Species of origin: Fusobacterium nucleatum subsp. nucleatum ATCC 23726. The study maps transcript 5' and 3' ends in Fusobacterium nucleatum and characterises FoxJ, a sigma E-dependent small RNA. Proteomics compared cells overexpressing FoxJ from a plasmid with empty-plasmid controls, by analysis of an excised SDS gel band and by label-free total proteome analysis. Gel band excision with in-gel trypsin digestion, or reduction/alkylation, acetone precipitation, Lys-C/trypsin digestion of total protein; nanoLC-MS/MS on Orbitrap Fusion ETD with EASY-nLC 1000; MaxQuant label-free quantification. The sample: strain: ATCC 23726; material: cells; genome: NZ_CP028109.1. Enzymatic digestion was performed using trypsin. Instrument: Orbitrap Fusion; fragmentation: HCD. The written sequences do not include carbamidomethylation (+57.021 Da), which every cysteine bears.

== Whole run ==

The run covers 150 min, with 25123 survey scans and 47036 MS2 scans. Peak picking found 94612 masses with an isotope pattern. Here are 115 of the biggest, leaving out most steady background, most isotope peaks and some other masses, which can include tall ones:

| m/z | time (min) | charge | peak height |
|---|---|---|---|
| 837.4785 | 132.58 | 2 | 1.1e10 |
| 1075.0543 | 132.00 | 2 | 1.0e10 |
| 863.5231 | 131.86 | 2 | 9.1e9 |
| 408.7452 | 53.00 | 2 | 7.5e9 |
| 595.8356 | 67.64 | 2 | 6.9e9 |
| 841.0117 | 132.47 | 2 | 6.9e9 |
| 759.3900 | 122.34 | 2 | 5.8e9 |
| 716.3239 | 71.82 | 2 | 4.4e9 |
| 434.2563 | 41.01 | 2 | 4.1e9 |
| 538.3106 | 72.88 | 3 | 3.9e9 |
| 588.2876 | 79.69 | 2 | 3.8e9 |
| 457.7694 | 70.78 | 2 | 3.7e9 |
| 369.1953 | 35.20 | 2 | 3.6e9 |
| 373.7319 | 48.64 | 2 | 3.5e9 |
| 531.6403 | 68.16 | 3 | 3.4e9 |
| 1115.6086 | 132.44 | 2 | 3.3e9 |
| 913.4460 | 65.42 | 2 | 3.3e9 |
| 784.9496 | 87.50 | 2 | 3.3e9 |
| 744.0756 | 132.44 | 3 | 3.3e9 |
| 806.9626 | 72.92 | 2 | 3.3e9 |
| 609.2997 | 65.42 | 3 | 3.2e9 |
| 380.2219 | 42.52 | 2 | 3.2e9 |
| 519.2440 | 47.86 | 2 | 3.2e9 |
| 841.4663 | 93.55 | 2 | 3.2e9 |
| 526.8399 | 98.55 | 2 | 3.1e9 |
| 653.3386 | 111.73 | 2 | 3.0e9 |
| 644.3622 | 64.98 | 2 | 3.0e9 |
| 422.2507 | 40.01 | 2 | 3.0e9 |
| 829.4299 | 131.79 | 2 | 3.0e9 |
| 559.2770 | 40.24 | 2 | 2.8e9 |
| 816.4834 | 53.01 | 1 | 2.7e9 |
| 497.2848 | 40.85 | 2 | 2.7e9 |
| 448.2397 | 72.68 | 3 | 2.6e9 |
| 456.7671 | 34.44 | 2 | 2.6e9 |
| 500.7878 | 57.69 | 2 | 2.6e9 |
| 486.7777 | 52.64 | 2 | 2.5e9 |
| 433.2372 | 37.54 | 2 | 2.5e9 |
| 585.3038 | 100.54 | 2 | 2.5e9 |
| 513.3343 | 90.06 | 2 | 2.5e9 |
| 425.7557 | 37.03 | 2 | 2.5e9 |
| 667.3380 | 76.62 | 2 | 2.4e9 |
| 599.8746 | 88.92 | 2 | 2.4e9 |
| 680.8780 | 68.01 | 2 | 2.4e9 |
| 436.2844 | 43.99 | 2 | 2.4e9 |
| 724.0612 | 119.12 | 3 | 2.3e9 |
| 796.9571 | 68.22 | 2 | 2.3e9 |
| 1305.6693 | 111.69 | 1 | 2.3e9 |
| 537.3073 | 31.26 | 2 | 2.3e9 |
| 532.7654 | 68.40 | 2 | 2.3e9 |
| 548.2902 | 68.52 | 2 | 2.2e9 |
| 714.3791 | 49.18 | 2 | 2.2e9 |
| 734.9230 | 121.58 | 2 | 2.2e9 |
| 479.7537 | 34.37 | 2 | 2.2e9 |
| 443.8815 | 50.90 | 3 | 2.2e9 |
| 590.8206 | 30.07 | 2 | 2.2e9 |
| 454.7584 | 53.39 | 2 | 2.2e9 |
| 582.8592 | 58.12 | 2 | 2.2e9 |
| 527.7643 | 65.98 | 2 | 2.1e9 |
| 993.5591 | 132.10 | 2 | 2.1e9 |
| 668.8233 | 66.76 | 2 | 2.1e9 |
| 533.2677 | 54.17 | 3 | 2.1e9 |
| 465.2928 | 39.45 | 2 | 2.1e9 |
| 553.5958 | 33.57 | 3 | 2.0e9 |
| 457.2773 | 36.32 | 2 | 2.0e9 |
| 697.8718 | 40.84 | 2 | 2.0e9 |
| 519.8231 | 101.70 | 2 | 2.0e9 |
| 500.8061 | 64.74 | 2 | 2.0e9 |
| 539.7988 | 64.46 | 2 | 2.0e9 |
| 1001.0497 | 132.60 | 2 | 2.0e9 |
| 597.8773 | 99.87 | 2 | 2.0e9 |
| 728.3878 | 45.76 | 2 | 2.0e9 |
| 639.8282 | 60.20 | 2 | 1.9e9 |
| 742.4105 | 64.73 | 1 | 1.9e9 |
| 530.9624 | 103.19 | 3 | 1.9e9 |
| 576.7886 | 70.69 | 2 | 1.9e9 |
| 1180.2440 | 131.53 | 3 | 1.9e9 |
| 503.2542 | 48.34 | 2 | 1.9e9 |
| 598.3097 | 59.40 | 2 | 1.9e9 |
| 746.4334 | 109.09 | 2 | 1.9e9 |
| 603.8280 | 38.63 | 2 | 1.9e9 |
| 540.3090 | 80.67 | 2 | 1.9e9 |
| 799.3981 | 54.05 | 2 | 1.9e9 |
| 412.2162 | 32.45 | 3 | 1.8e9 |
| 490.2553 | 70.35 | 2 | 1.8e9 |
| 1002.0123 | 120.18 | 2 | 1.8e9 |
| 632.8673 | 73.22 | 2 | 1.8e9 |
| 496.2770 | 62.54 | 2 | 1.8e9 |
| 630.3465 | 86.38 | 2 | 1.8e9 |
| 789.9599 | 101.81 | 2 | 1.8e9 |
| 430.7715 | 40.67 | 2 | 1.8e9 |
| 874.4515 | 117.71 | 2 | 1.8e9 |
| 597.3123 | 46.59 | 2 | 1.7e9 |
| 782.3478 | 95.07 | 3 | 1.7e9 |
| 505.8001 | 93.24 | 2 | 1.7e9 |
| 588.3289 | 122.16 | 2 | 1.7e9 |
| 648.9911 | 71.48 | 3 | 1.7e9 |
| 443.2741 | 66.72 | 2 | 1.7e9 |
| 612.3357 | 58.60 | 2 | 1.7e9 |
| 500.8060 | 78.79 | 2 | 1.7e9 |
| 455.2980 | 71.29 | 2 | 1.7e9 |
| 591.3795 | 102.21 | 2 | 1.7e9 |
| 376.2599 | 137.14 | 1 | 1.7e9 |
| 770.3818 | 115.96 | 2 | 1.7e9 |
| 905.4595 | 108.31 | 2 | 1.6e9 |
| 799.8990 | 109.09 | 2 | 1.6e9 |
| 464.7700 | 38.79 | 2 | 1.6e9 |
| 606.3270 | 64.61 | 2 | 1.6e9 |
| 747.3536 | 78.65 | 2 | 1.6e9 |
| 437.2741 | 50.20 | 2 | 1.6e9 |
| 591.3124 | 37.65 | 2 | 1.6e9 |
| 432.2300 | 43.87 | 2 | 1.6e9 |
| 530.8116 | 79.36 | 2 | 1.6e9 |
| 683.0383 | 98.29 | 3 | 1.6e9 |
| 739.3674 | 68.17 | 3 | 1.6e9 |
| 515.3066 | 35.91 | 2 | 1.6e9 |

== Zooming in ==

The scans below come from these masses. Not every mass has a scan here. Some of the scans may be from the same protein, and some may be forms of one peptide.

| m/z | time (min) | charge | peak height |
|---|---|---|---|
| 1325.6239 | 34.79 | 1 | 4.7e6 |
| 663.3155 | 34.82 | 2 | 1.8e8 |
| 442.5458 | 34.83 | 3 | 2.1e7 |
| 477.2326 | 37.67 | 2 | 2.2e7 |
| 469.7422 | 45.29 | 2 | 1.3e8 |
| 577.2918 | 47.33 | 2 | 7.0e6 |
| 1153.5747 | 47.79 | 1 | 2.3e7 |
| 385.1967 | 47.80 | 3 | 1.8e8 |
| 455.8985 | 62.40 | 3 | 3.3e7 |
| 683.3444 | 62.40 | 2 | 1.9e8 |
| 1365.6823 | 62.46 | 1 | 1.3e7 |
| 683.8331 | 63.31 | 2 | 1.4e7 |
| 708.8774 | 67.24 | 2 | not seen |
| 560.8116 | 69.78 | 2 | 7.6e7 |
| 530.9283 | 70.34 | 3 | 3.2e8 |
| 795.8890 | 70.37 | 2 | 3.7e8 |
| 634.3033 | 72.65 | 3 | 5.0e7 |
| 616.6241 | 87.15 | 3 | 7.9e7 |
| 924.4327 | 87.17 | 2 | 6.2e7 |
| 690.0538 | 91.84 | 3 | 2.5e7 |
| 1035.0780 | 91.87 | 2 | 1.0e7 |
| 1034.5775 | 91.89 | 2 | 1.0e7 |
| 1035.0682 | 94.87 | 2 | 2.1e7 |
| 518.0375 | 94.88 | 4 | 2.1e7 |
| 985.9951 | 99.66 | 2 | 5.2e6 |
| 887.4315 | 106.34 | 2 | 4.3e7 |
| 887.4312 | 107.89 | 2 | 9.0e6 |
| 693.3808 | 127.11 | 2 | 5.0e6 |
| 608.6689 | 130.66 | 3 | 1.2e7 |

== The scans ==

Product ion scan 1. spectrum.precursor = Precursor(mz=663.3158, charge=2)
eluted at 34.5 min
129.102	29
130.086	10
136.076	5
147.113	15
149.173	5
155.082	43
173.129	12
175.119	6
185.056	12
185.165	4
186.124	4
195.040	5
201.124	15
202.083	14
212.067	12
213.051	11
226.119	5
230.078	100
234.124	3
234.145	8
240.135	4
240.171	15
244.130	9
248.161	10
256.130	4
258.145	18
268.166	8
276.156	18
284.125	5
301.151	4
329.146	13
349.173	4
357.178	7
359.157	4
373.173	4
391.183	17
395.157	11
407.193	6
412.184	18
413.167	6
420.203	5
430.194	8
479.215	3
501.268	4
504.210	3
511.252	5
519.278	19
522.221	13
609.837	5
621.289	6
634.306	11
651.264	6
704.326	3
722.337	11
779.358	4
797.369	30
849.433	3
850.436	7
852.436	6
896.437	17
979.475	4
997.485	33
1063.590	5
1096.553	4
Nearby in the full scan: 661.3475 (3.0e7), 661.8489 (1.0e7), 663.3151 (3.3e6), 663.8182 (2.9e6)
Putative peptide: DNVTVYDKDEK 0.99
From: Glutamine--fructose-6-phosphate aminotransferase [isomerizing] (glmS, Q8RG65)
Peaks accounted for:
147.113 y1 +K
276.156 y2 +E
391.183 y3 +D
519.278 y4 +K
634.306 y5 +D
797.369 y6 +Y
896.437 y7 +V
997.485 y8 +T
1096.553 y9 +V
230.078 b2 +DN
329.146 b3 +V
430.194 b4 +T
129.102 y1-H2O
130.086 y1-NH3
258.145 y2-H2O
373.173 y3-H2O
501.268 y4-H2O
779.358 y6-H2O
979.475 y8-H2O
212.067 b2-H2O
213.051 b2-NH3
412.184 b4-H2O
413.167 b4-NH3
511.252 b5-H2O
202.083 a2
301.151 a3
173.129 internal VT-CO
201.124 internal VT
244.130 internal DK
359.157 internal DKD
407.193 internal YDK
479.215 internal TVYD
522.221 internal YDKD
136.076 imm(Y)

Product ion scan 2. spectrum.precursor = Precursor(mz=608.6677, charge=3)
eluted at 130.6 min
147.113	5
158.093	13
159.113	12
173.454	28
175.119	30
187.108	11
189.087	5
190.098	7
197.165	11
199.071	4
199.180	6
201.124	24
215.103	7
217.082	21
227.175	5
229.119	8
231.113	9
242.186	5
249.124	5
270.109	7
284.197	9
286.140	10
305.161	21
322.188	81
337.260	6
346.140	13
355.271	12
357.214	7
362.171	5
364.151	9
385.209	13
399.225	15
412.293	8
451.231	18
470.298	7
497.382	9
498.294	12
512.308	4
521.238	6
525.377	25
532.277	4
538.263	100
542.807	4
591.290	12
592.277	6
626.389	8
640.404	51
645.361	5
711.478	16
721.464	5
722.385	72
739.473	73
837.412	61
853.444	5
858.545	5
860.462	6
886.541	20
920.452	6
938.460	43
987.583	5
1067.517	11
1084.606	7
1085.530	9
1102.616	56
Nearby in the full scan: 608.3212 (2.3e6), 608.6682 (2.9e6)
Putative peptide: KLLGIDVFTDIASEFR 0.99
From: Glutamine--fructose-6-phosphate aminotransferase [isomerizing] (glmS, Q8RG65)
Peaks accounted for:
175.119 y1 +R
322.188 y2 +F
451.231 y3 +E
538.263 y4 +S
722.385 y6 +IA
837.412 y7 +D
938.460 y8 +T
1085.530 y9 +F
242.186 b2 +KL
355.271 b3 +L
412.293 b4 +G
525.377 b5 +I
640.404 b6 +D
739.473 b7 +V
886.541 b8 +F
987.583 b9 +T
1102.616 b10 +D
158.093 y1-NH3
305.161 y2-NH3
521.238 y4-NH3
591.290 y5-H2O
592.277 y5-NH3
920.452 y8-H2O
1067.517 y9-H2O
337.260 b3-H2O
721.464 b7-H2O
1084.606 b10-H2O
542.807 b10-H2O^2
497.382 a5
711.478 a7
858.545 a8
187.108 internal DV-CO
189.087 internal TD-CO
199.071 internal TD-H2O
199.180 internal LL-CO
201.124 internal ID-CO
215.103 internal DV
217.082 internal TD
227.175 internal LL
229.119 internal ID
231.113 internal FT-H2O
249.124 internal FT
284.197 internal LLG
286.140 internal GID
346.140 internal FTD-H2O
362.171 internal DVF
364.151 internal FTD
385.209 internal GIDV
399.225 internal LGID

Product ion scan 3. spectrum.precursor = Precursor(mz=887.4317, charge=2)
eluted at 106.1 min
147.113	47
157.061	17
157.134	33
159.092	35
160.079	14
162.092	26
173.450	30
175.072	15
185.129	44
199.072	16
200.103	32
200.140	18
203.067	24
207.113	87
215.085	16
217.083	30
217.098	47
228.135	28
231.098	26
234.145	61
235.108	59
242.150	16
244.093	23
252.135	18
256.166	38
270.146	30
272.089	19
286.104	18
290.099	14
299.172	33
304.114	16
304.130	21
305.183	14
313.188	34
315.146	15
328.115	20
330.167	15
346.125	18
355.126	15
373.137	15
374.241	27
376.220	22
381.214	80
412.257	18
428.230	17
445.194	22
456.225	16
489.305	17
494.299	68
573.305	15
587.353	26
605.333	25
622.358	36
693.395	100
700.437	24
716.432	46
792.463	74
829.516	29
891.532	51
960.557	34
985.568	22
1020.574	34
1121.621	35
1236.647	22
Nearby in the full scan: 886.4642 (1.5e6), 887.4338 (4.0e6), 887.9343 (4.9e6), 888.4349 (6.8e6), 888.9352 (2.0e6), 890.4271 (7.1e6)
Putative peptide: FSSDTDTEVVAQLFSK 0.99
From: Glutamine--fructose-6-phosphate aminotransferase [isomerizing] (glmS, Q8RG65)
Peaks accounted for:
147.113 y1 +K
234.145 y2 +S
381.214 y3 +F
494.299 y4 +L
622.358 y5 +Q
693.395 y6 +A
792.463 y7 +V
891.532 y8 +V
1020.574 y9 +E
1121.621 y10 +T
1236.647 y11 +D
235.108 b2 +FS
605.333 y5-NH3
217.098 b2-H2O
304.130 b3-H2O
207.113 a2
157.061 internal SS-H2O
175.072 internal SS
199.072 internal DT-H2O
200.103 internal AQ
203.067 internal SD
217.083 internal DT
231.098 internal TE
242.150 internal QL
272.089 internal SSD-H2O
286.104 internal SDT-H2O
290.099 internal SSD
299.172 internal VAQ
304.114 internal SDT
313.188 internal AQL
328.115 internal DTE-H2O
330.167 internal TEV
346.125 internal DTE
412.257 internal VAQL
445.194 internal DTEV

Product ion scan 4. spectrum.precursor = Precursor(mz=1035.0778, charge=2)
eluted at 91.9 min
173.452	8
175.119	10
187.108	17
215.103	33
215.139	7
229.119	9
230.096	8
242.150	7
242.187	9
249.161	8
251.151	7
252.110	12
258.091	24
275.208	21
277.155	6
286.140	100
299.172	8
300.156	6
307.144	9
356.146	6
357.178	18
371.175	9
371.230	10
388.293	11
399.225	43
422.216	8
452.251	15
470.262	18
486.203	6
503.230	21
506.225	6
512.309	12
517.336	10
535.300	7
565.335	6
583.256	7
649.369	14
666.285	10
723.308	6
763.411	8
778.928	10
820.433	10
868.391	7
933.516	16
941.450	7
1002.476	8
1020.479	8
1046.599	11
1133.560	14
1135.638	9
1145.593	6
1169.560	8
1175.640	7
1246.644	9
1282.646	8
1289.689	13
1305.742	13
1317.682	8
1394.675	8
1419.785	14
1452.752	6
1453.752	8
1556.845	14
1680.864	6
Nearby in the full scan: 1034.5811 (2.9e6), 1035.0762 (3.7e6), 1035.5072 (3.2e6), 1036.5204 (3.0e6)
Putative peptide: DVALIHNGIIENYVEIKK at M+1 0.99
From: Glutamine--fructose-6-phosphate aminotransferase [isomerizing] (glmS, Q8RG65)
Peaks accounted for:
275.208 y2 +KK
388.293 y3 +I
517.336 y4 +E
1135.638 y9
1305.742 y11 +GI
1419.785 y12 +N
1556.845 y13 +H
778.928 y13^2
215.103 b2 +DV
286.140 b3 +A
399.225 b4 +L
512.309 b5 +I
649.369 b6 +H
763.411 b7 +N
820.433 b8 +G
933.516 b9 +I
1046.599 b10 +I
1175.640 b11 +E
1289.689 b12 +N
1452.752 b13 +Y
1680.864 b15 +VE
187.108 a2
371.230 a4
229.119 internal VE
242.187 internal IK
251.151 internal IH
252.110 internal HN
357.178 internal IEN
422.216 internal IHNG
470.262 internal IIEN
506.225 internal ENYV
1453.752 b13 iso1

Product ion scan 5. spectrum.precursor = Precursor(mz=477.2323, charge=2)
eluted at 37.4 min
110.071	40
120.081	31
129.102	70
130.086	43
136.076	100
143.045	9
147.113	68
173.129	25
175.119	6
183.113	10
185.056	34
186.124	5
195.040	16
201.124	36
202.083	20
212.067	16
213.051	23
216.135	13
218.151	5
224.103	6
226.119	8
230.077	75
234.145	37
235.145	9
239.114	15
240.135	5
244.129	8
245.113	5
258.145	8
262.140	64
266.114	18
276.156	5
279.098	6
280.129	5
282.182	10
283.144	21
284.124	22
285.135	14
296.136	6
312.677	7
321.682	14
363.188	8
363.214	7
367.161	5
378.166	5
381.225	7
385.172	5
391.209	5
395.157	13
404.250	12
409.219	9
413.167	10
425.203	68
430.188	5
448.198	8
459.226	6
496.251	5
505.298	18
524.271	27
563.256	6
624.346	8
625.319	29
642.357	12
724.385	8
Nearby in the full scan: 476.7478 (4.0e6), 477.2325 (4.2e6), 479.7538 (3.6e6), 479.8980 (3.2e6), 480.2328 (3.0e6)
Relative to scan 1, this peptide measures about 372.17 Da lighter. Shared peaks include that scan's b2 and y1. Moved by the same mass: that scan's y5 to 262.140 (y2 here), y6 to 425.203 (y3 here), y7 to 524.271 (y4 here), y8 to 625.319 (y5 here), y9 to 724.385 (y6 here).
Putative peptide: DNVTVYDK 0.99
From: Glutamine--fructose-6-phosphate aminotransferase [isomerizing] (glmS, Q8RG65)
Peaks accounted for:
147.113 y1 +K
262.140 y2 +D
425.203 y3 +Y
524.271 y4 +V
625.319 y5 +T
724.385 y6 +V
230.077 b2 +DN
129.102 y1-H2O
130.086 y1-NH3
244.129 y2-H2O
245.113 y2-NH3
212.067 b2-H2O
213.051 b2-NH3
413.167 b4-NH3
202.083 a2
173.129 internal VT-CO
183.113 internal VT-H2O
201.124 internal VT
279.098 internal YD
378.166 internal VYD
136.076 imm(Y)

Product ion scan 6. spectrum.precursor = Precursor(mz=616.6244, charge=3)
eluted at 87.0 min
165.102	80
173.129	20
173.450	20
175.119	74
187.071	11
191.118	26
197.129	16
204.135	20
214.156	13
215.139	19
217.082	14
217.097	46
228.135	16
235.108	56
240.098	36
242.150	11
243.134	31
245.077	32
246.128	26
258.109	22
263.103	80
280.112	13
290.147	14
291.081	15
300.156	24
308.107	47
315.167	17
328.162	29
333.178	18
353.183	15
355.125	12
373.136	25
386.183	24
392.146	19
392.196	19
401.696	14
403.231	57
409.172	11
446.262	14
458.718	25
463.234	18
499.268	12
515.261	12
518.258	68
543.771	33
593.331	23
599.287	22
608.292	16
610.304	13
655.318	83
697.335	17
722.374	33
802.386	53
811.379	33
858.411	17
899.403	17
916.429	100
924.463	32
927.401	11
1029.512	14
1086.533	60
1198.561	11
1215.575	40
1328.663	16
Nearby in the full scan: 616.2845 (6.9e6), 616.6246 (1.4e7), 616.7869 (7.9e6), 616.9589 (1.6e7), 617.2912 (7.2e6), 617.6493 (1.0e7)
Putative peptide: FDEQLEGINFHDIDR 0.99
From: Glutamine--fructose-6-phosphate aminotransferase [isomerizing] (glmS, Q8RG65)
Peaks accounted for:
175.119 y1 +R
290.147 y2 +D
403.231 y3 +I
518.258 y4 +D
655.318 y5 +H
328.162 y5^2
802.386 y6 +F
401.696 y6^2
916.429 y7 +N
458.718 y7^2
1029.512 y8 +I
515.261 y8^2
1086.533 y9 +G
543.771 y9^2
1215.575 y10 +E
608.292 y10^2
1328.663 y11 +L
263.103 b2 +FD
392.146 b3 +E
899.403 y7-NH3
1198.561 y10-NH3
599.287 y10-H2O^2
235.108 a2
187.071 internal EG
214.156 internal QL-CO
215.139 internal LE-CO
217.082 internal DE-CO
228.135 internal IN
240.098 internal EQ-H2O
242.150 internal QL
243.134 internal LE
245.077 internal DE
258.109 internal EQ
300.156 internal LEG
355.125 internal DEQ-H2O
373.136 internal DEQ

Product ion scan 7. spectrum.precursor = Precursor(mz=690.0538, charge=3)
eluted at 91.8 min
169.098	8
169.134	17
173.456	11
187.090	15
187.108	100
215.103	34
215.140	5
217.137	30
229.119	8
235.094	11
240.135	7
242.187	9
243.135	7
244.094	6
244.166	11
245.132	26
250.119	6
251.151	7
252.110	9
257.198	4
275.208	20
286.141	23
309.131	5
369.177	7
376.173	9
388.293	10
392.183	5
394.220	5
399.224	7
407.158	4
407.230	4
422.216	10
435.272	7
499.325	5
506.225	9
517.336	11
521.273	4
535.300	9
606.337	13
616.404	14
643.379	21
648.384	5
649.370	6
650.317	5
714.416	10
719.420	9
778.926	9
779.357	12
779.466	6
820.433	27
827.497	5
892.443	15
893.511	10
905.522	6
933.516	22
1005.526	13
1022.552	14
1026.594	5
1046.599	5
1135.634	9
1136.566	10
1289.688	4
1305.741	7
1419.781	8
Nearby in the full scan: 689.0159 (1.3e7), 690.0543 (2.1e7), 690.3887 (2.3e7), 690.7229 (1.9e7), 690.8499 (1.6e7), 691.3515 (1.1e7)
Putative peptide: DVALIHNGIIENYVEIKK 0.99
From: Glutamine--fructose-6-phosphate aminotransferase [isomerizing] (glmS, Q8RG65)
Peaks accounted for:
275.208 y2 +KK
388.293 y3 +I
517.336 y4 +E
616.404 y5 +V
779.466 y6 +Y
893.511 y7 +N
1022.552 y8 +E
1135.634 y9 +I
1305.741 y11 +GI
1419.781 y12 +N
778.926 y13^2 +H
215.103 b2 +DV
286.141 b3 +A
399.224 b4 +L
649.370 b6 +IH
820.433 b8 +NG
933.516 b9 +I
1046.599 b10 +I
1289.688 b12 +EN
257.198 y2-H2O
499.325 y4-H2O
1005.526 y8-NH3
187.108 a2
905.522 a9
215.140 internal IE-CO
229.119 internal VE
242.187 internal IK
243.135 internal IE
244.094 internal EN
251.151 internal IH
252.110 internal HN
309.131 internal HNG
392.183 internal YVE
407.158 internal ENY
422.216 internal IHNG
435.272 internal ALIH
506.225 internal ENYV
Probably co-isolated: IMMLLEENYPK [z=2] - y2 244.166, b2 245.132, b3 376.173, y3 407.230, y4 521.273, y5 650.317, y6 779.357, y7 892.443, y9 1136.566

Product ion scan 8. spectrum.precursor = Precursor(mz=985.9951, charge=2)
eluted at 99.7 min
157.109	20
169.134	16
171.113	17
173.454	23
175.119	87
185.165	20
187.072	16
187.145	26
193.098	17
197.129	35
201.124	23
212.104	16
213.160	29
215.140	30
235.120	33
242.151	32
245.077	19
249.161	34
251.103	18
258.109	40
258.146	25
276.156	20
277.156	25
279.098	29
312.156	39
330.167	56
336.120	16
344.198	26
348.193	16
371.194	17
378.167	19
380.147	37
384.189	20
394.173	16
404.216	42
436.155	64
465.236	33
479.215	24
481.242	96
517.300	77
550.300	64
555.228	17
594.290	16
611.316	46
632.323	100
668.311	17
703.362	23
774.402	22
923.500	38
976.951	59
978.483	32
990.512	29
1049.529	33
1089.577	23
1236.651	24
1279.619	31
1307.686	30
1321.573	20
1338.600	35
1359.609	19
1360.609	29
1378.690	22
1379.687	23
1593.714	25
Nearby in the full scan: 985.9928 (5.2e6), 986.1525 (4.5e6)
Putative peptide: GYDSAGIAFVTDSGIQIEK 0.90
From: Glutamine--fructose-6-phosphate aminotransferase [isomerizing] (glmS, Q8RG65)
Peaks accounted for:
276.156 y2 +EK
517.300 y4 +QI
990.512 y9
1089.577 y10 +V
1236.651 y11 +F
1307.686 y12 +A
336.120 b3 +GYD
258.146 y2-H2O
193.098 a2
Probably co-isolated: RPIEDYTSFNDFFYR [z=2] - y1 175.119, b5 611.316, y4 632.323, b11 1338.600, y10 1359.609

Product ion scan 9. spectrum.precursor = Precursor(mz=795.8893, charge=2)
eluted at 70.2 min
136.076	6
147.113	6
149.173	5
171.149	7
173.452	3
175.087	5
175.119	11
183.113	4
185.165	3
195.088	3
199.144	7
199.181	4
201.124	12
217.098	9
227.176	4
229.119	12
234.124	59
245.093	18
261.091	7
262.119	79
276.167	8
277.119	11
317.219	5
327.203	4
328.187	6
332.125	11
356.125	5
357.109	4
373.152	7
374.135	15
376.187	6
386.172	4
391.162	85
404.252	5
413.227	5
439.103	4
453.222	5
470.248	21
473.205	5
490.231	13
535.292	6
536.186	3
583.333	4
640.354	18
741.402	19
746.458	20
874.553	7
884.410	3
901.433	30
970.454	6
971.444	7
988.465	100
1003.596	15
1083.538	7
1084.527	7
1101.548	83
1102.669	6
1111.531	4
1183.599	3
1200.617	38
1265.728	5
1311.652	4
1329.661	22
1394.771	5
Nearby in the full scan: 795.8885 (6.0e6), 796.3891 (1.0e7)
Putative peptide: NFEVLSCTGIGHTR 0.99
From: Glutamine--fructose-6-phosphate aminotransferase [isomerizing] (glmS, Q8RG65)
Peaks accounted for:
175.119 y1 +R
276.167 y2 +T
413.227 y3 +H
470.248 y4 +G
583.333 y5 +I
640.354 y6 +G
741.402 y7 +T
901.433 y8 +C
988.465 y9 +S
1101.548 y10 +L
1200.617 y11 +V
1329.661 y12 +E
262.119 b2 +NF
391.162 b3 +E
490.231 b4 +V
453.222 y4-NH3
884.410 y8-NH3
970.454 y9-H2O
971.444 y9-NH3
1083.538 y10-H2O
1084.527 y10-NH3
1183.599 y11-NH3
1311.652 y12-H2O
245.093 b2-NH3
373.152 b3-H2O
374.135 b3-NH3
473.205 b4-NH3
234.124 a2
183.113 internal LS-H2O
195.088 internal GH
201.124 internal LS
229.119 internal EV
277.119 internal FE
376.187 internal FEV

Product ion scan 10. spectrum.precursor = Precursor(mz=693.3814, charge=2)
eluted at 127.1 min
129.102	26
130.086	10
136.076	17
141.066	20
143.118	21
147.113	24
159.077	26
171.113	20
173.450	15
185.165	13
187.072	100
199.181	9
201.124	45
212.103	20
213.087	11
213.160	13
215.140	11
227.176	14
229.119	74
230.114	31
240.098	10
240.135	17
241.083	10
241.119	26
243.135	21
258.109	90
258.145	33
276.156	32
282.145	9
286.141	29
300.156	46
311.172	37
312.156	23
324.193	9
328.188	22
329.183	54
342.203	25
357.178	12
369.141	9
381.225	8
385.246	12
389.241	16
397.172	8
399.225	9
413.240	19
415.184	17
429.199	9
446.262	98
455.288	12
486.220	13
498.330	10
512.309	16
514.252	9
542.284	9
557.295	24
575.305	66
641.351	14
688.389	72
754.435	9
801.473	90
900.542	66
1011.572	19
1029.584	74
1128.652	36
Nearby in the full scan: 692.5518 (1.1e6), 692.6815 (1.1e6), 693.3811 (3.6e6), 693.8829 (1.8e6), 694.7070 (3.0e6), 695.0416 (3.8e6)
Putative peptide: AN[Deamidated]AVEVLLEGLEK 0.95
From: Glutamine--fructose-6-phosphate aminotransferase [isomerizing] (glmS, Q8RG65)
Peaks accounted for:
147.113 y1 +K
276.156 y2 +E
389.241 y3 +L
446.262 y4 +G
575.305 y5 +E
688.389 y6 +L
801.473 y7 +L
900.542 y8 +V
1029.584 y9 +E
1128.652 y10 +V
187.072 b2 +AN[Deamidated]
258.109 b3 +A
357.178 b4 +V
486.220 b5 +E
129.102 y1-H2O
130.086 y1-NH3
258.145 y2-H2O
557.295 y5-H2O
1011.572 y9-H2O
240.098 b3-H2O
241.083 b3-NH3
159.077 a2
230.114 a3
329.183 a4
143.118 internal AV-CO
171.113 internal AV
185.165 internal VL-CO
199.181 internal LL-CO
201.124 internal VE-CO
213.160 internal VL
215.140 internal LE-CO
227.176 internal LL
229.119 internal VE
243.135 internal LE
282.145 internal AVE-H2O
286.141 internal N[Deamidated]AV
300.156 internal AVE
324.193 internal EVL-H2O
328.188 internal VEV
342.203 internal EVL
399.225 internal AVEV
413.240 internal LLEG
415.184 internal N[Deamidated]AVE
429.199 internal EGLE
455.288 internal EVLL

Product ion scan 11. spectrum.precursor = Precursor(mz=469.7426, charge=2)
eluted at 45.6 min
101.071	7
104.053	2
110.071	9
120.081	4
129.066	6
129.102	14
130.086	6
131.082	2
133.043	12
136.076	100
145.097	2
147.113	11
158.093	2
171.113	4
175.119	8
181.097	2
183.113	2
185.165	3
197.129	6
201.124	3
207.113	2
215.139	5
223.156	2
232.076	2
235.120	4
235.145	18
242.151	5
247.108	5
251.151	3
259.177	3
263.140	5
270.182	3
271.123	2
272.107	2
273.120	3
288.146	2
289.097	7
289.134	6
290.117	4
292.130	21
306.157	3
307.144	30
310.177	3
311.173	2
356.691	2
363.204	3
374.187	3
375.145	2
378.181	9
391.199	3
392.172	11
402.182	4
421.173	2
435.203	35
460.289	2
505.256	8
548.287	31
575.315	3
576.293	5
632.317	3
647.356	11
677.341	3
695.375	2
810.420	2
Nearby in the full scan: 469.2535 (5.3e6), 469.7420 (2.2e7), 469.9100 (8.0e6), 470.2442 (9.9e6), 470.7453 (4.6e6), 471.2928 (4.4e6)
Putative peptide: GAYVIGACK 0.99
From: a variant or close relative of Glutamine--fructose-6-phosphate aminotransferase [isomerizing] (glmS, Q8RG65)
Peaks accounted for:
147.113 y1 +K
307.144 y2 +C
378.181 y3 +A
435.203 y4 +G
548.287 y5 +I
647.356 y6 +V
810.420 y7 +Y
129.066 b2 +GA
292.130 b3 +Y
391.199 b4 +V
129.102 y1-H2O
130.086 y1-NH3
289.134 y2-H2O
290.117 y2-NH3
101.071 a2
363.204 a4
171.113 internal IG
232.076 internal AC
235.145 internal YV-CO
242.151 internal IGA
263.140 internal YV
270.182 internal VIG
289.097 internal GAC
402.182 internal IGAC
133.043 imm(C(cam))
136.076 imm(Y)

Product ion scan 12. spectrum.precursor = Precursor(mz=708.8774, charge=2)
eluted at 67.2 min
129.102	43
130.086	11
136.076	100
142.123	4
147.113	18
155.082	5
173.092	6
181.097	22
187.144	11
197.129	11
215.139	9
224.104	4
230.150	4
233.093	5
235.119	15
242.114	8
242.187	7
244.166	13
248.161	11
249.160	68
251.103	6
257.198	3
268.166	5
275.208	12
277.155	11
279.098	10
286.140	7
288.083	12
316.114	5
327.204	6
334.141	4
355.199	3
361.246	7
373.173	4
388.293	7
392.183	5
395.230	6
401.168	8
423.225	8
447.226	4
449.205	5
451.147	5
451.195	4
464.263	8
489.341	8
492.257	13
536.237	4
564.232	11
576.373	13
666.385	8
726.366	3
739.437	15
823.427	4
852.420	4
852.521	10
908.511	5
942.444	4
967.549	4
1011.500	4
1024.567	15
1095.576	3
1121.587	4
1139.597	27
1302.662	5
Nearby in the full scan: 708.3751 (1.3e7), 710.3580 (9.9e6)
Putative peptide: LYDGDLYSTLKK at M+1 0.99
From: Glutamine--fructose-6-phosphate aminotransferase [isomerizing] (glmS, Q8RG65)
Peaks accounted for:
147.113 y1 +K
275.208 y2 +K
388.293 y3 +L
489.341 y4 +T
576.373 y5 +S
739.437 y6 +Y
852.521 y7 +L
967.549 y8 +D
1024.567 y9 +G
1139.597 y10 +D
1302.662 y11 +Y
277.155 b2 +LY
392.183 b3 +D
449.205 b4 +G
564.232 b5 +D
129.102 y1-H2O
130.086 y1-NH3
257.198 y2-H2O
1121.587 y10-H2O
249.160 a2
536.237 a5
187.144 internal TL-CO
197.129 internal TL-H2O
215.139 internal TL
233.093 internal YS-H2O
242.187 internal LK
251.103 internal YS
279.098 internal YD
286.140 internal GDL
288.083 internal DGD
401.168 internal DGDL
451.147 internal YDGD
136.076 imm(Y)

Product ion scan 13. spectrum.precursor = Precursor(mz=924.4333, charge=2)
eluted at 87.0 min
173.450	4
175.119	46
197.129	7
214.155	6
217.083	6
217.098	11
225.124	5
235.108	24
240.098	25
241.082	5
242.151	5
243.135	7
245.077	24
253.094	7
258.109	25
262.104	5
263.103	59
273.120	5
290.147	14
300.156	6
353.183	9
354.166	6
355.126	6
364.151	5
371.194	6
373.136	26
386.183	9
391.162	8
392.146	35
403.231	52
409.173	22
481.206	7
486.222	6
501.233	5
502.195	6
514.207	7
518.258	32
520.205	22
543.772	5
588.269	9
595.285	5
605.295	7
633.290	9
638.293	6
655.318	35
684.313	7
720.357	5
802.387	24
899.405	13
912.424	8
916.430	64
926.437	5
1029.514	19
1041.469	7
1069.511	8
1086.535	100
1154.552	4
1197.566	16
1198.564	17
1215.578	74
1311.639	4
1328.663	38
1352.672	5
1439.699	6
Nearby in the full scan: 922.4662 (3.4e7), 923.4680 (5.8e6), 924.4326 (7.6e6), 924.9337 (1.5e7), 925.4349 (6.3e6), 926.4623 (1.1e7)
The same neutral mass as scan 6, at another charge and at about the same time. The peaks in common include scan 6's y5, y6, y7, y8, y9, y9^2, y10 and y11.
Putative peptide: FDEQLEGINFHDIDR 0.99
From: Glutamine--fructose-6-phosphate aminotransferase [isomerizing] (glmS, Q8RG65)
Peaks accounted for:
175.119 y1 +R
290.147 y2 +D
403.231 y3 +I
518.258 y4 +D
655.318 y5 +H
802.387 y6 +F
916.430 y7 +N
1029.514 y8 +I
1086.535 y9 +G
543.772 y9^2
1215.578 y10 +E
1328.663 y11 +L
263.103 b2 +FD
392.146 b3 +E
520.205 b4 +Q
633.290 b5 +L
273.120 y2-NH3
501.233 y4-NH3
638.293 y5-NH3
899.405 y7-NH3
1069.511 y9-NH3
1197.566 y10-H2O
1311.639 y11-NH3
1439.699 y12-NH3
720.357 y12-NH3^2
502.195 b4-H2O
235.108 a2
364.151 a3
605.295 a5
214.155 internal QL-CO
217.083 internal DE-CO
225.124 internal LE-H2O
240.098 internal EQ-H2O
242.151 internal QL
243.135 internal LE
245.077 internal DE
253.094 internal HD
258.109 internal EQ
300.156 internal LEG
353.183 internal EQL-H2O
355.126 internal DEQ-H2O
371.194 internal EQL
373.136 internal DEQ
481.206 internal HDID
486.222 internal DEQL
514.207 internal NFHD
1198.564 y10-H2O iso1

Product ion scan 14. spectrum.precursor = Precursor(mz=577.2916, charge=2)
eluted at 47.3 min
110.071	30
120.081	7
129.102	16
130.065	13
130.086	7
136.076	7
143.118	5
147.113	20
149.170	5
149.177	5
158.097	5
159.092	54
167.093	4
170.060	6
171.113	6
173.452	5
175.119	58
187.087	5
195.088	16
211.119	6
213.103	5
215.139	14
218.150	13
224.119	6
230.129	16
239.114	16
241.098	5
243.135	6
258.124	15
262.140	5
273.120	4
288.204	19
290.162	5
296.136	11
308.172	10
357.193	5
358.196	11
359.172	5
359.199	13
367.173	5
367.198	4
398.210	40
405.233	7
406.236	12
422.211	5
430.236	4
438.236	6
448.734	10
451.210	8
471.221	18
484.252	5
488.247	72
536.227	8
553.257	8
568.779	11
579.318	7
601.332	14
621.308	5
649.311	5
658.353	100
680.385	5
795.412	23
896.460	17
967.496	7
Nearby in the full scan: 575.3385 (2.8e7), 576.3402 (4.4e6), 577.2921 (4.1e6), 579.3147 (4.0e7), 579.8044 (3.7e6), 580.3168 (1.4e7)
Putative peptide: WATHGIPTDR 0.99
From: Glutamine--fructose-6-phosphate aminotransferase [isomerizing] (glmS, Q8RG65)
Peaks accounted for:
175.119 y1 +R
488.247 y4 +PTD
601.332 y5 +I
658.353 y6 +G
795.412 y7 +H
398.210 y7^2
896.460 y8 +T
448.734 y8^2
967.496 y9 +A
484.252 y9^2
258.124 b2 +WA
359.172 b3 +T
553.257 b5 +HG
273.120 y2-NH3
471.221 y4-NH3
230.129 a2
568.779 precursor-NH3^2
143.118 internal GI-CO
167.093 internal HG-CO
171.113 internal GI
195.088 internal HG
211.119 internal TH-CO
239.114 internal TH
296.136 internal THG
308.172 internal HGI
367.173 internal ATHG
110.071 imm(H)
159.092 imm(W)

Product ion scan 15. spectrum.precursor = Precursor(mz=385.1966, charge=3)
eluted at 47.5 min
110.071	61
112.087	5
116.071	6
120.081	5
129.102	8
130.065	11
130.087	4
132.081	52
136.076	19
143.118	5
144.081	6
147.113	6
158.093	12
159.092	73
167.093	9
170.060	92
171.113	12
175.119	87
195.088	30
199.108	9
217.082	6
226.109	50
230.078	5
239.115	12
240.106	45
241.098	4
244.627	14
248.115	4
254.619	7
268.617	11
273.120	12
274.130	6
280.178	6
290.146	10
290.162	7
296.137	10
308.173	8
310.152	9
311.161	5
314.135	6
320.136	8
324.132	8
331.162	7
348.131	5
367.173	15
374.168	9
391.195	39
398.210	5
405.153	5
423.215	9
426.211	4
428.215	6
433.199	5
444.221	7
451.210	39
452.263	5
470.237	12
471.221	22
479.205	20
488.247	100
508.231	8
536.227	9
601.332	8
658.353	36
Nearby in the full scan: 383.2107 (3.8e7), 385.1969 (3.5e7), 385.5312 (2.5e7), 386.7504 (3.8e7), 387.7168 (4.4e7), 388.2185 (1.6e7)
Same neutral mass as scan 14, in a different charge state and at about the same time. The peaks in common include scan 14's y1, y4, y5, y6 and y7^2.
Putative peptide: WATHGIPTDR 0.99
From: Glutamine--fructose-6-phosphate aminotransferase [isomerizing] (glmS, Q8RG65)
Peaks accounted for:
175.119 y1 +R
290.146 y2 +D
391.195 y3 +T
488.247 y4 +P
244.627 y4^2
601.332 y5 +I
658.353 y6 +G
398.210 y7^2 +H
158.093 y1-NH3
273.120 y2-NH3
374.168 y3-NH3
470.237 y4-H2O
471.221 y4-NH3
143.118 internal GI-CO
167.093 internal HG-CO
171.113 internal GI
195.088 internal HG
199.108 internal PT
217.082 internal TD
239.115 internal TH
296.137 internal THG
308.173 internal HGI
310.152 internal ATH
314.135 internal PTD
367.173 internal ATHG
110.071 imm(H)
112.087 imm(R-NH3)
159.092 imm(W)

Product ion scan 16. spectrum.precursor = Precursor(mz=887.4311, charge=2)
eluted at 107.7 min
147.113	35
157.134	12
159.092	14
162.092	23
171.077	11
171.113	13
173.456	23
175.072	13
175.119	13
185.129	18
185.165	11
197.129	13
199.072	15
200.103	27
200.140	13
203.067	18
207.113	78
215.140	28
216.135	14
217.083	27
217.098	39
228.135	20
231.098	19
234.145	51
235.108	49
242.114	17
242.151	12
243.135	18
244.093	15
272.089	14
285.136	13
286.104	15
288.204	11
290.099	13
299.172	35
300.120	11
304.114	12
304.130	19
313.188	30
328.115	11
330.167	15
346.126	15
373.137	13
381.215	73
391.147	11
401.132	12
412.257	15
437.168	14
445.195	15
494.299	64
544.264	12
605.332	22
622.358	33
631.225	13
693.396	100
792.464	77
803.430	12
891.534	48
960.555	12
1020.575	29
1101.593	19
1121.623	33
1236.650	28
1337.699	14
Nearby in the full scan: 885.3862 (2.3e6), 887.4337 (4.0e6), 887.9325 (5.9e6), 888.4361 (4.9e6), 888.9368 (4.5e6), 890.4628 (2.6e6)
Same precursor as scan 3, but 2 min later. Recurring here: that scan's y4, y5, y6, y7, y8, y9, y10 and y11.
Putative peptide: FSSDTDTEVVAQLFSK 0.99
From: Glutamine--fructose-6-phosphate aminotransferase [isomerizing] (glmS, Q8RG65)
Peaks accounted for:
147.113 y1 +K
234.145 y2 +S
381.215 y3 +F
494.299 y4 +L
622.358 y5 +Q
693.396 y6 +A
792.464 y7 +V
891.534 y8 +V
1020.575 y9 +E
1121.623 y10 +T
1236.650 y11 +D
1337.699 y12 +T
235.108 b2 +FS
437.168 b4 +SD
216.135 y2-H2O
605.332 y5-NH3
217.098 b2-H2O
304.130 b3-H2O
207.113 a2
171.113 internal VA
175.072 internal SS
199.072 internal DT-H2O
200.103 internal AQ
203.067 internal SD
217.083 internal DT
231.098 internal TE
242.151 internal QL
272.089 internal SSD-H2O
286.104 internal SDT-H2O
290.099 internal SSD
299.172 internal VAQ
304.114 internal SDT
313.188 internal AQL
328.115 internal DTE-H2O
330.167 internal TEV
346.126 internal DTE
391.147 internal SSDT
412.257 internal VAQL
445.195 internal DTEV

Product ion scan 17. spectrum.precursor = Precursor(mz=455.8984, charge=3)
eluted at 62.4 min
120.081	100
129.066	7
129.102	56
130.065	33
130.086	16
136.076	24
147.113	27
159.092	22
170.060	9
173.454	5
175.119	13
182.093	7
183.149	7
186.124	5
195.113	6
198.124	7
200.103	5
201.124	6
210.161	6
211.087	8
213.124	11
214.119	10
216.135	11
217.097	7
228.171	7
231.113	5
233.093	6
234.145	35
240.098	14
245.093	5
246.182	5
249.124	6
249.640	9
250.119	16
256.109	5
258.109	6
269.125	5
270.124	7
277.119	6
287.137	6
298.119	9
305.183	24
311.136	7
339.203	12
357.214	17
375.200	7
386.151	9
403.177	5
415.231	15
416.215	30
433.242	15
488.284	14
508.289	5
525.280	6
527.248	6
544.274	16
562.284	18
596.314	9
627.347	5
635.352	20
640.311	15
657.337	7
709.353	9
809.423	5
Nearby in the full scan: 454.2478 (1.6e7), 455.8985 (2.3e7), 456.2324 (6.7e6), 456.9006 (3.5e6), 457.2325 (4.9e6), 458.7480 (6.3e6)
Putative peptide: KVEWNFEQASK 0.99
From: Glutamine--fructose-6-phosphate aminotransferase [isomerizing] (glmS, Q8RG65)
Peaks accounted for:
147.113 y1 +K
234.145 y2 +S
305.183 y3 +A
433.242 y4 +Q
562.284 y5 +E
709.353 y6 +F
228.171 b2 +KV
357.214 b3 +E
657.337 b5 +WN
129.102 y1-H2O
130.086 y1-NH3
216.135 y2-H2O
415.231 y4-H2O
416.215 y4-NH3
544.274 y5-H2O
210.161 b2-H2O
339.203 b3-H2O
525.280 b4-H2O
640.311 b5-NH3
200.103 internal QA
240.098 internal EQ-H2O
249.124 internal FE-CO
258.109 internal EQ
269.125 internal QAS-H2O
277.119 internal FE
287.137 internal QAS
120.081 imm(F)
159.092 imm(W)

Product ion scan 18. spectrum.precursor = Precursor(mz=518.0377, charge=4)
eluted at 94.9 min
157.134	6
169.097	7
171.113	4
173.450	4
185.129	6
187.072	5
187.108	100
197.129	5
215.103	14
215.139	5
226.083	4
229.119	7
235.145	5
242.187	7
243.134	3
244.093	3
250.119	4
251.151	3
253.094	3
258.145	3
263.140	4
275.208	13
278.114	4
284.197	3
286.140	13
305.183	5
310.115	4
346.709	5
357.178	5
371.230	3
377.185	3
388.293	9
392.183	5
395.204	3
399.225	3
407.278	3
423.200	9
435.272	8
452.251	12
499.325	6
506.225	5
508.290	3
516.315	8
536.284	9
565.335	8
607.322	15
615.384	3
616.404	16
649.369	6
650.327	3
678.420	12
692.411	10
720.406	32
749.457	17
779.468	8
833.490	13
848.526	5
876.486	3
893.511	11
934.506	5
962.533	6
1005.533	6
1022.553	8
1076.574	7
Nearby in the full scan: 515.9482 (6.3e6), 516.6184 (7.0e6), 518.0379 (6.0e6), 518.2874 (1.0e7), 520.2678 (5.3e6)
Compared with scan 7, this peptide measures about 0.98 Da heavier. The peaks in common include scan 7's b4, b6, y2, y3, y5, y6, y7 and y8. Shifted by that mass: scan 7's b9 to 934.506.
Putative peptide: DVALIHN[Deamidated]GIIENYVEIKK 0.90
From: Glutamine--fructose-6-phosphate aminotransferase [isomerizing] (glmS, Q8RG65)
Peaks accounted for:
275.208 y2 +KK
388.293 y3 +I
616.404 y5 +VE
779.468 y6 +Y
893.511 y7 +N
1022.553 y8 +E
215.103 b2 +DV
286.140 b3 +A
399.225 b4 +L
649.369 b6 +IH
934.506 b9 +N[Deamidated]GI
499.325 y4-H2O
876.486 y7-NH3
1005.533 y8-NH3
187.108 a2
258.145 a3
371.230 a4
157.134 internal AL-CO
171.113 internal VA
185.129 internal AL
215.139 internal IE-CO
226.083 internal EN-H2O
229.119 internal VE
235.145 internal YV-CO
242.187 internal IK
243.134 internal IE
244.093 internal EN
250.119 internal NY-CO
251.151 internal IH
253.094 internal HN[Deamidated]
263.140 internal YV
278.114 internal NY
284.197 internal VAL
310.115 internal HN[Deamidated]G
357.178 internal IEN
377.185 internal NYV
392.183 internal YVE
423.200 internal IHN[Deamidated]G
435.272 internal ALIH
506.225 internal ENYV

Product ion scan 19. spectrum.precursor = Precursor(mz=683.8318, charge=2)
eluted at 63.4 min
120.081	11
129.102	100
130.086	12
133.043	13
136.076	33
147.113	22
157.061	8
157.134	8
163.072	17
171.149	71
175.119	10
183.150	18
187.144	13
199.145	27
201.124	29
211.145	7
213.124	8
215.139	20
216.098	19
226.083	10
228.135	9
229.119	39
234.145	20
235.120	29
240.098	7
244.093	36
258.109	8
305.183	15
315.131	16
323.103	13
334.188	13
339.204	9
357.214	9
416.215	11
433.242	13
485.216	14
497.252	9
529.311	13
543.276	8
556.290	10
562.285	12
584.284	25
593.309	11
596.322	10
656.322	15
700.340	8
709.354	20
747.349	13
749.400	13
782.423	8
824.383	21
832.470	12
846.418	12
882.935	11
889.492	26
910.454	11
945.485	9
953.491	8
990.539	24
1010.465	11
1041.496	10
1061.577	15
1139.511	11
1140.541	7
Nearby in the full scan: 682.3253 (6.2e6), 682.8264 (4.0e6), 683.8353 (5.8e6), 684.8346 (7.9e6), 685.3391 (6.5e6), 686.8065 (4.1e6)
Against scan 17, this peptide measures about 0.98 Da heavier. Shared peaks include scan 17's b3, y1, y2, y3, y4, y5 and y6.
Putative peptide: KVEWN[Deamidated]FEQASK 0.99
From: Glutamine--fructose-6-phosphate aminotransferase [isomerizing] (glmS, Q8RG65)
Peaks accounted for:
147.113 y1 +K
234.145 y2 +S
305.183 y3 +A
433.242 y4 +Q
562.285 y5 +E
709.354 y6 +F
824.383 y7 +N[Deamidated]
1010.465 y8 +W
1139.511 y9 +E
357.214 b3 +KVE
129.102 y1-H2O
130.086 y1-NH3
416.215 y4-NH3
211.145 b2-NH3
339.204 b3-H2O
120.081 imm(F)

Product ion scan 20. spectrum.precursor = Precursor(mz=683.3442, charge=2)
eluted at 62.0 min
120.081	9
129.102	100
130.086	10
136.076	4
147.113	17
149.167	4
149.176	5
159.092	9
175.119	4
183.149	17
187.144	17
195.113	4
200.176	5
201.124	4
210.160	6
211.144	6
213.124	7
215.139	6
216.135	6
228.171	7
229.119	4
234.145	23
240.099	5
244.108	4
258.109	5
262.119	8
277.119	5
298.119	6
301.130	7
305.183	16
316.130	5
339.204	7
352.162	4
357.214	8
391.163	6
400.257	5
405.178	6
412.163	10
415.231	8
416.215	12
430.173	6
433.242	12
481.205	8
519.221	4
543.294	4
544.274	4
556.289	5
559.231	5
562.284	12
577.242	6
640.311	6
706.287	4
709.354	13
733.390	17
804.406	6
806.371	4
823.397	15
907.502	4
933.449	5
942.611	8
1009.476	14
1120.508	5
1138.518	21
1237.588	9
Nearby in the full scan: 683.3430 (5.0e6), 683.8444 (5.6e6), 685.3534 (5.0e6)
Same neutral mass as scan 17, in a different charge state and at about the same time. Recurring here: that scan's b2, b3, y1, y2, y3, y4, y5 and y6.
Putative peptide: KVEWNFEQASK 0.99
From: Glutamine--fructose-6-phosphate aminotransferase [isomerizing] (glmS, Q8RG65)
Peaks accounted for:
147.113 y1 +K
234.145 y2 +S
305.183 y3 +A
433.242 y4 +Q
562.284 y5 +E
709.354 y6 +F
823.397 y7 +N
1009.476 y8 +W
1138.518 y9 +E
1237.588 y10 +V
228.171 b2 +KV
357.214 b3 +E
543.294 b4 +W
804.406 b6 +NF
933.449 b7 +E
129.102 y1-H2O
130.086 y1-NH3
216.135 y2-H2O
415.231 y4-H2O
416.215 y4-NH3
544.274 y5-H2O
806.371 y7-NH3
1120.508 y9-H2O
210.160 b2-H2O
211.144 b2-NH3
339.204 b3-H2O
640.311 b5-NH3
200.176 a2
201.124 internal VE-CO
229.119 internal VE
240.099 internal EQ-H2O
258.109 internal EQ
262.119 internal NF
277.119 internal FE
298.119 internal EW-H2O
301.130 internal WN
316.130 internal EW
391.163 internal NFE
405.178 internal FEQ
412.163 internal EWN-H2O
430.173 internal EWN
519.221 internal NFEQ
577.242 internal EWNF
120.081 imm(F)
159.092 imm(W)

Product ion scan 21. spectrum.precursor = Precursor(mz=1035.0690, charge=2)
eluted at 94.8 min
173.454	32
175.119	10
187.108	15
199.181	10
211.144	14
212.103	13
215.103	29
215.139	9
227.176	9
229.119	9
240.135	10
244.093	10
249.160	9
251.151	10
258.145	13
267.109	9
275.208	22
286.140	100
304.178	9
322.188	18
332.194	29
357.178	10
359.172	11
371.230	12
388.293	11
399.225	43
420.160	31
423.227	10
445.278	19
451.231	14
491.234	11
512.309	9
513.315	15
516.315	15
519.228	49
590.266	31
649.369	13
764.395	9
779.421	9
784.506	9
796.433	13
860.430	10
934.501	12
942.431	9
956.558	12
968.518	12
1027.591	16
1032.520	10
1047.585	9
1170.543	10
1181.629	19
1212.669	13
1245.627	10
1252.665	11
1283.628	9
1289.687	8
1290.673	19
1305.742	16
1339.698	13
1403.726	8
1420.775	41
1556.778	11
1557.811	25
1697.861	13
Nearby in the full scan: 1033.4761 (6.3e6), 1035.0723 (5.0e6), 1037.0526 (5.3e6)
Same neutral mass as scan 18, at another charge and at about the same time. Recurring here: scan 18's b2, b3, b4, b6, b9, y2 and y3.
Putative peptide: DVALIHN[Deamidated]GIIENYVEIKK 0.99
From: Glutamine--fructose-6-phosphate aminotransferase [isomerizing] (glmS, Q8RG65)
Peaks accounted for:
275.208 y2 +KK
388.293 y3 +I
1305.742 y11
1420.775 y12 +N[Deamidated]
779.421 y13^2 +H
215.103 b2 +DV
286.140 b3 +A
399.225 b4 +L
512.309 b5 +I
649.369 b6 +H
764.395 b7 +N[Deamidated]
934.501 b9 +GI
1047.585 b10 +I
1290.673 b12 +EN
187.108 a2
258.145 a3
371.230 a4
357.178 internal IEN

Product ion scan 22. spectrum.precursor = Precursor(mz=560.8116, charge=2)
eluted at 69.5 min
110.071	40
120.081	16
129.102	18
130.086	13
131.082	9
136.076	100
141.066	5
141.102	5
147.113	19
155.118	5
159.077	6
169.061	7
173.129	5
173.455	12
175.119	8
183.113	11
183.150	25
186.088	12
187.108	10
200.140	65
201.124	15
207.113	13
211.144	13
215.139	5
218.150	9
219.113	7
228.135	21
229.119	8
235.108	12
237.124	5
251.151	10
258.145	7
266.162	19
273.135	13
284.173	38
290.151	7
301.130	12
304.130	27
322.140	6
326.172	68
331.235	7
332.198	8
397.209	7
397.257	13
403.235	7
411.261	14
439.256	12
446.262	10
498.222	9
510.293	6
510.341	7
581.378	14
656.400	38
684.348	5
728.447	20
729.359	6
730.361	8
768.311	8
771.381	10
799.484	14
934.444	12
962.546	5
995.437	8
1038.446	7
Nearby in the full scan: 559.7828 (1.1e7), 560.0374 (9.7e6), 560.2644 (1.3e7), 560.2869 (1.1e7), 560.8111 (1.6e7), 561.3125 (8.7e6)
Putative peptide: GTYAFAIIHK 0.99
From: Glutamine--fructose-6-phosphate aminotransferase [isomerizing] (glmS, Q8RG65)
Peaks accounted for:
147.113 y1 +K
284.173 y2 +H
397.257 y3 +I
510.341 y4 +I
581.378 y5 +A
728.447 y6 +F
799.484 y7 +A
962.546 y8 +Y
159.077 b2 +GT
322.140 b3 +Y
129.102 y1-H2O
130.086 y1-NH3
266.162 y2-H2O
141.066 b2-H2O
304.130 b3-H2O
131.082 a2
290.151 internal AFA
332.198 internal FAI
403.235 internal AFAI
110.071 imm(H)
120.081 imm(F)
136.076 imm(Y)

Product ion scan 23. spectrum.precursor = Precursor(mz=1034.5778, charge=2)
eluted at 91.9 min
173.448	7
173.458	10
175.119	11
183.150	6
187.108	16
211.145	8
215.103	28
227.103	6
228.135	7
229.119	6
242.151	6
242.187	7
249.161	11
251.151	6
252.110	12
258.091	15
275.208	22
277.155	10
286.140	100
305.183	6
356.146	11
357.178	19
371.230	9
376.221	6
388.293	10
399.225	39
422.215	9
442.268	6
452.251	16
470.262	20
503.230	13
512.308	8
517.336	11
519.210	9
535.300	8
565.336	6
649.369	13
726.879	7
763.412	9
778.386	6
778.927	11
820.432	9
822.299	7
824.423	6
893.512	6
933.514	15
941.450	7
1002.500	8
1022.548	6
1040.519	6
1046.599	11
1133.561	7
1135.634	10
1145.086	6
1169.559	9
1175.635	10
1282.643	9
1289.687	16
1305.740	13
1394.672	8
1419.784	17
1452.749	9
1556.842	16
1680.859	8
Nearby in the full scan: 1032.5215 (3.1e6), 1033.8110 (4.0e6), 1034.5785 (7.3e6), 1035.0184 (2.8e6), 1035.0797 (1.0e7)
Same neutral mass as scan 7, in a different charge state and at about the same time. Shared peaks include scan 7's y3, y4, y7, y8, y9, y11, y12 and y13^2.
Putative peptide: DVALIHNGIIENYVEIKK 0.99
From: Glutamine--fructose-6-phosphate aminotransferase [isomerizing] (glmS, Q8RG65)
Peaks accounted for:
275.208 y2 +KK
388.293 y3 +I
517.336 y4 +E
893.512 y7 +NYV
1022.548 y8 +E
1135.634 y9 +I
1305.740 y11 +GI
1419.784 y12 +N
1556.842 y13 +H
778.927 y13^2
215.103 b2 +DV
286.140 b3 +A
399.225 b4 +L
512.308 b5 +I
649.369 b6 +H
763.412 b7 +N
820.432 b8 +G
933.514 b9 +I
1046.599 b10 +I
1175.635 b11 +E
1289.687 b12 +N
1452.749 b13 +Y
726.879 b13^2
1680.859 b15 +VE
187.108 a2
371.230 a4
229.119 internal VE
242.187 internal IK
251.151 internal IH
252.110 internal HN
357.178 internal IEN
422.215 internal IHNG
470.262 internal IIEN

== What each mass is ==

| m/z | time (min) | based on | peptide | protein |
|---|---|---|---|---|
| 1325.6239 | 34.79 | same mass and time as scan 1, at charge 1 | DNVTVYDKDEK | glmS |
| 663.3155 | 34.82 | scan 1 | DNVTVYDKDEK | glmS |
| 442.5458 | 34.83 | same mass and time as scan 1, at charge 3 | DNVTVYDKDEK | glmS |
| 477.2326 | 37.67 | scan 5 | DNVTVYDK | glmS |
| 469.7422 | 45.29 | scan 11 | GAYVIGACK | a variant or close relative of glmS |
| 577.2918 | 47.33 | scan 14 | WATHGIPTDR | glmS |
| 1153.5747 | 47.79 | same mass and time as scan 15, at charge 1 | WATHGIPTDR | glmS |
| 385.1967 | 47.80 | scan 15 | WATHGIPTDR | glmS |
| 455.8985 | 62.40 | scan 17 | KVEWNFEQASK | glmS |
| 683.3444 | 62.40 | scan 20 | KVEWNFEQASK | glmS |
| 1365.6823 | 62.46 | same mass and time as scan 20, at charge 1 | KVEWNFEQASK | glmS |
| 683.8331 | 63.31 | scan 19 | KVEWN[Deamidated]FEQASK | glmS |
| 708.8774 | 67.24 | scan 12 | LYDGDLYSTLKK at M+1 | glmS |
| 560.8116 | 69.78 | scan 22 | GTYAFAIIHK | glmS |
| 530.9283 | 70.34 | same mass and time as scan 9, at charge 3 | NFEVLSCTGIGHTR | glmS |
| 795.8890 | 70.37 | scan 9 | NFEVLSCTGIGHTR | glmS |
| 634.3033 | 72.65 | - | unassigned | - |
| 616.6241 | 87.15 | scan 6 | FDEQLEGINFHDIDR | glmS |
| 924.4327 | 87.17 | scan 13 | FDEQLEGINFHDIDR | glmS |
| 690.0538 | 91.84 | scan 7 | DVALIHNGIIENYVEIKK | glmS |
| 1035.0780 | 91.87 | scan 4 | DVALIHNGIIENYVEIKK at M+1 | glmS |
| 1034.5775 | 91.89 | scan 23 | DVALIHNGIIENYVEIKK | glmS |
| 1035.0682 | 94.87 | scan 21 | DVALIHN[Deamidated]GIIENYVEIKK | glmS |
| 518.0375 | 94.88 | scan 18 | DVALIHN[Deamidated]GIIENYVEIKK | glmS |
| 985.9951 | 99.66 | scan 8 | GYDSAGIAFVTDSGIQIEK | glmS |
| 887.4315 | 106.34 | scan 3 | FSSDTDTEVVAQLFSK | glmS |
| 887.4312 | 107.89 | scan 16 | FSSDTDTEVVAQLFSK | glmS |
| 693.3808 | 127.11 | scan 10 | AN[Deamidated]AVEVLLEGLEK | glmS |
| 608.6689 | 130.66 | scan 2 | KLLGIDVFTDIASEFR | glmS |

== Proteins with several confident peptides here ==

- Scans 1, 2, 3, 4, 5, 6, 7, 8, 9, 10, 11, 12, 13, 14, 15, 16, 17, 18, 19, 20, 21, 22 and 23: 14 peptides of Glutamine--fructose-6-phosphate aminotransferase [isomerizing] (glmS, Q8RG65) or of its close relatives.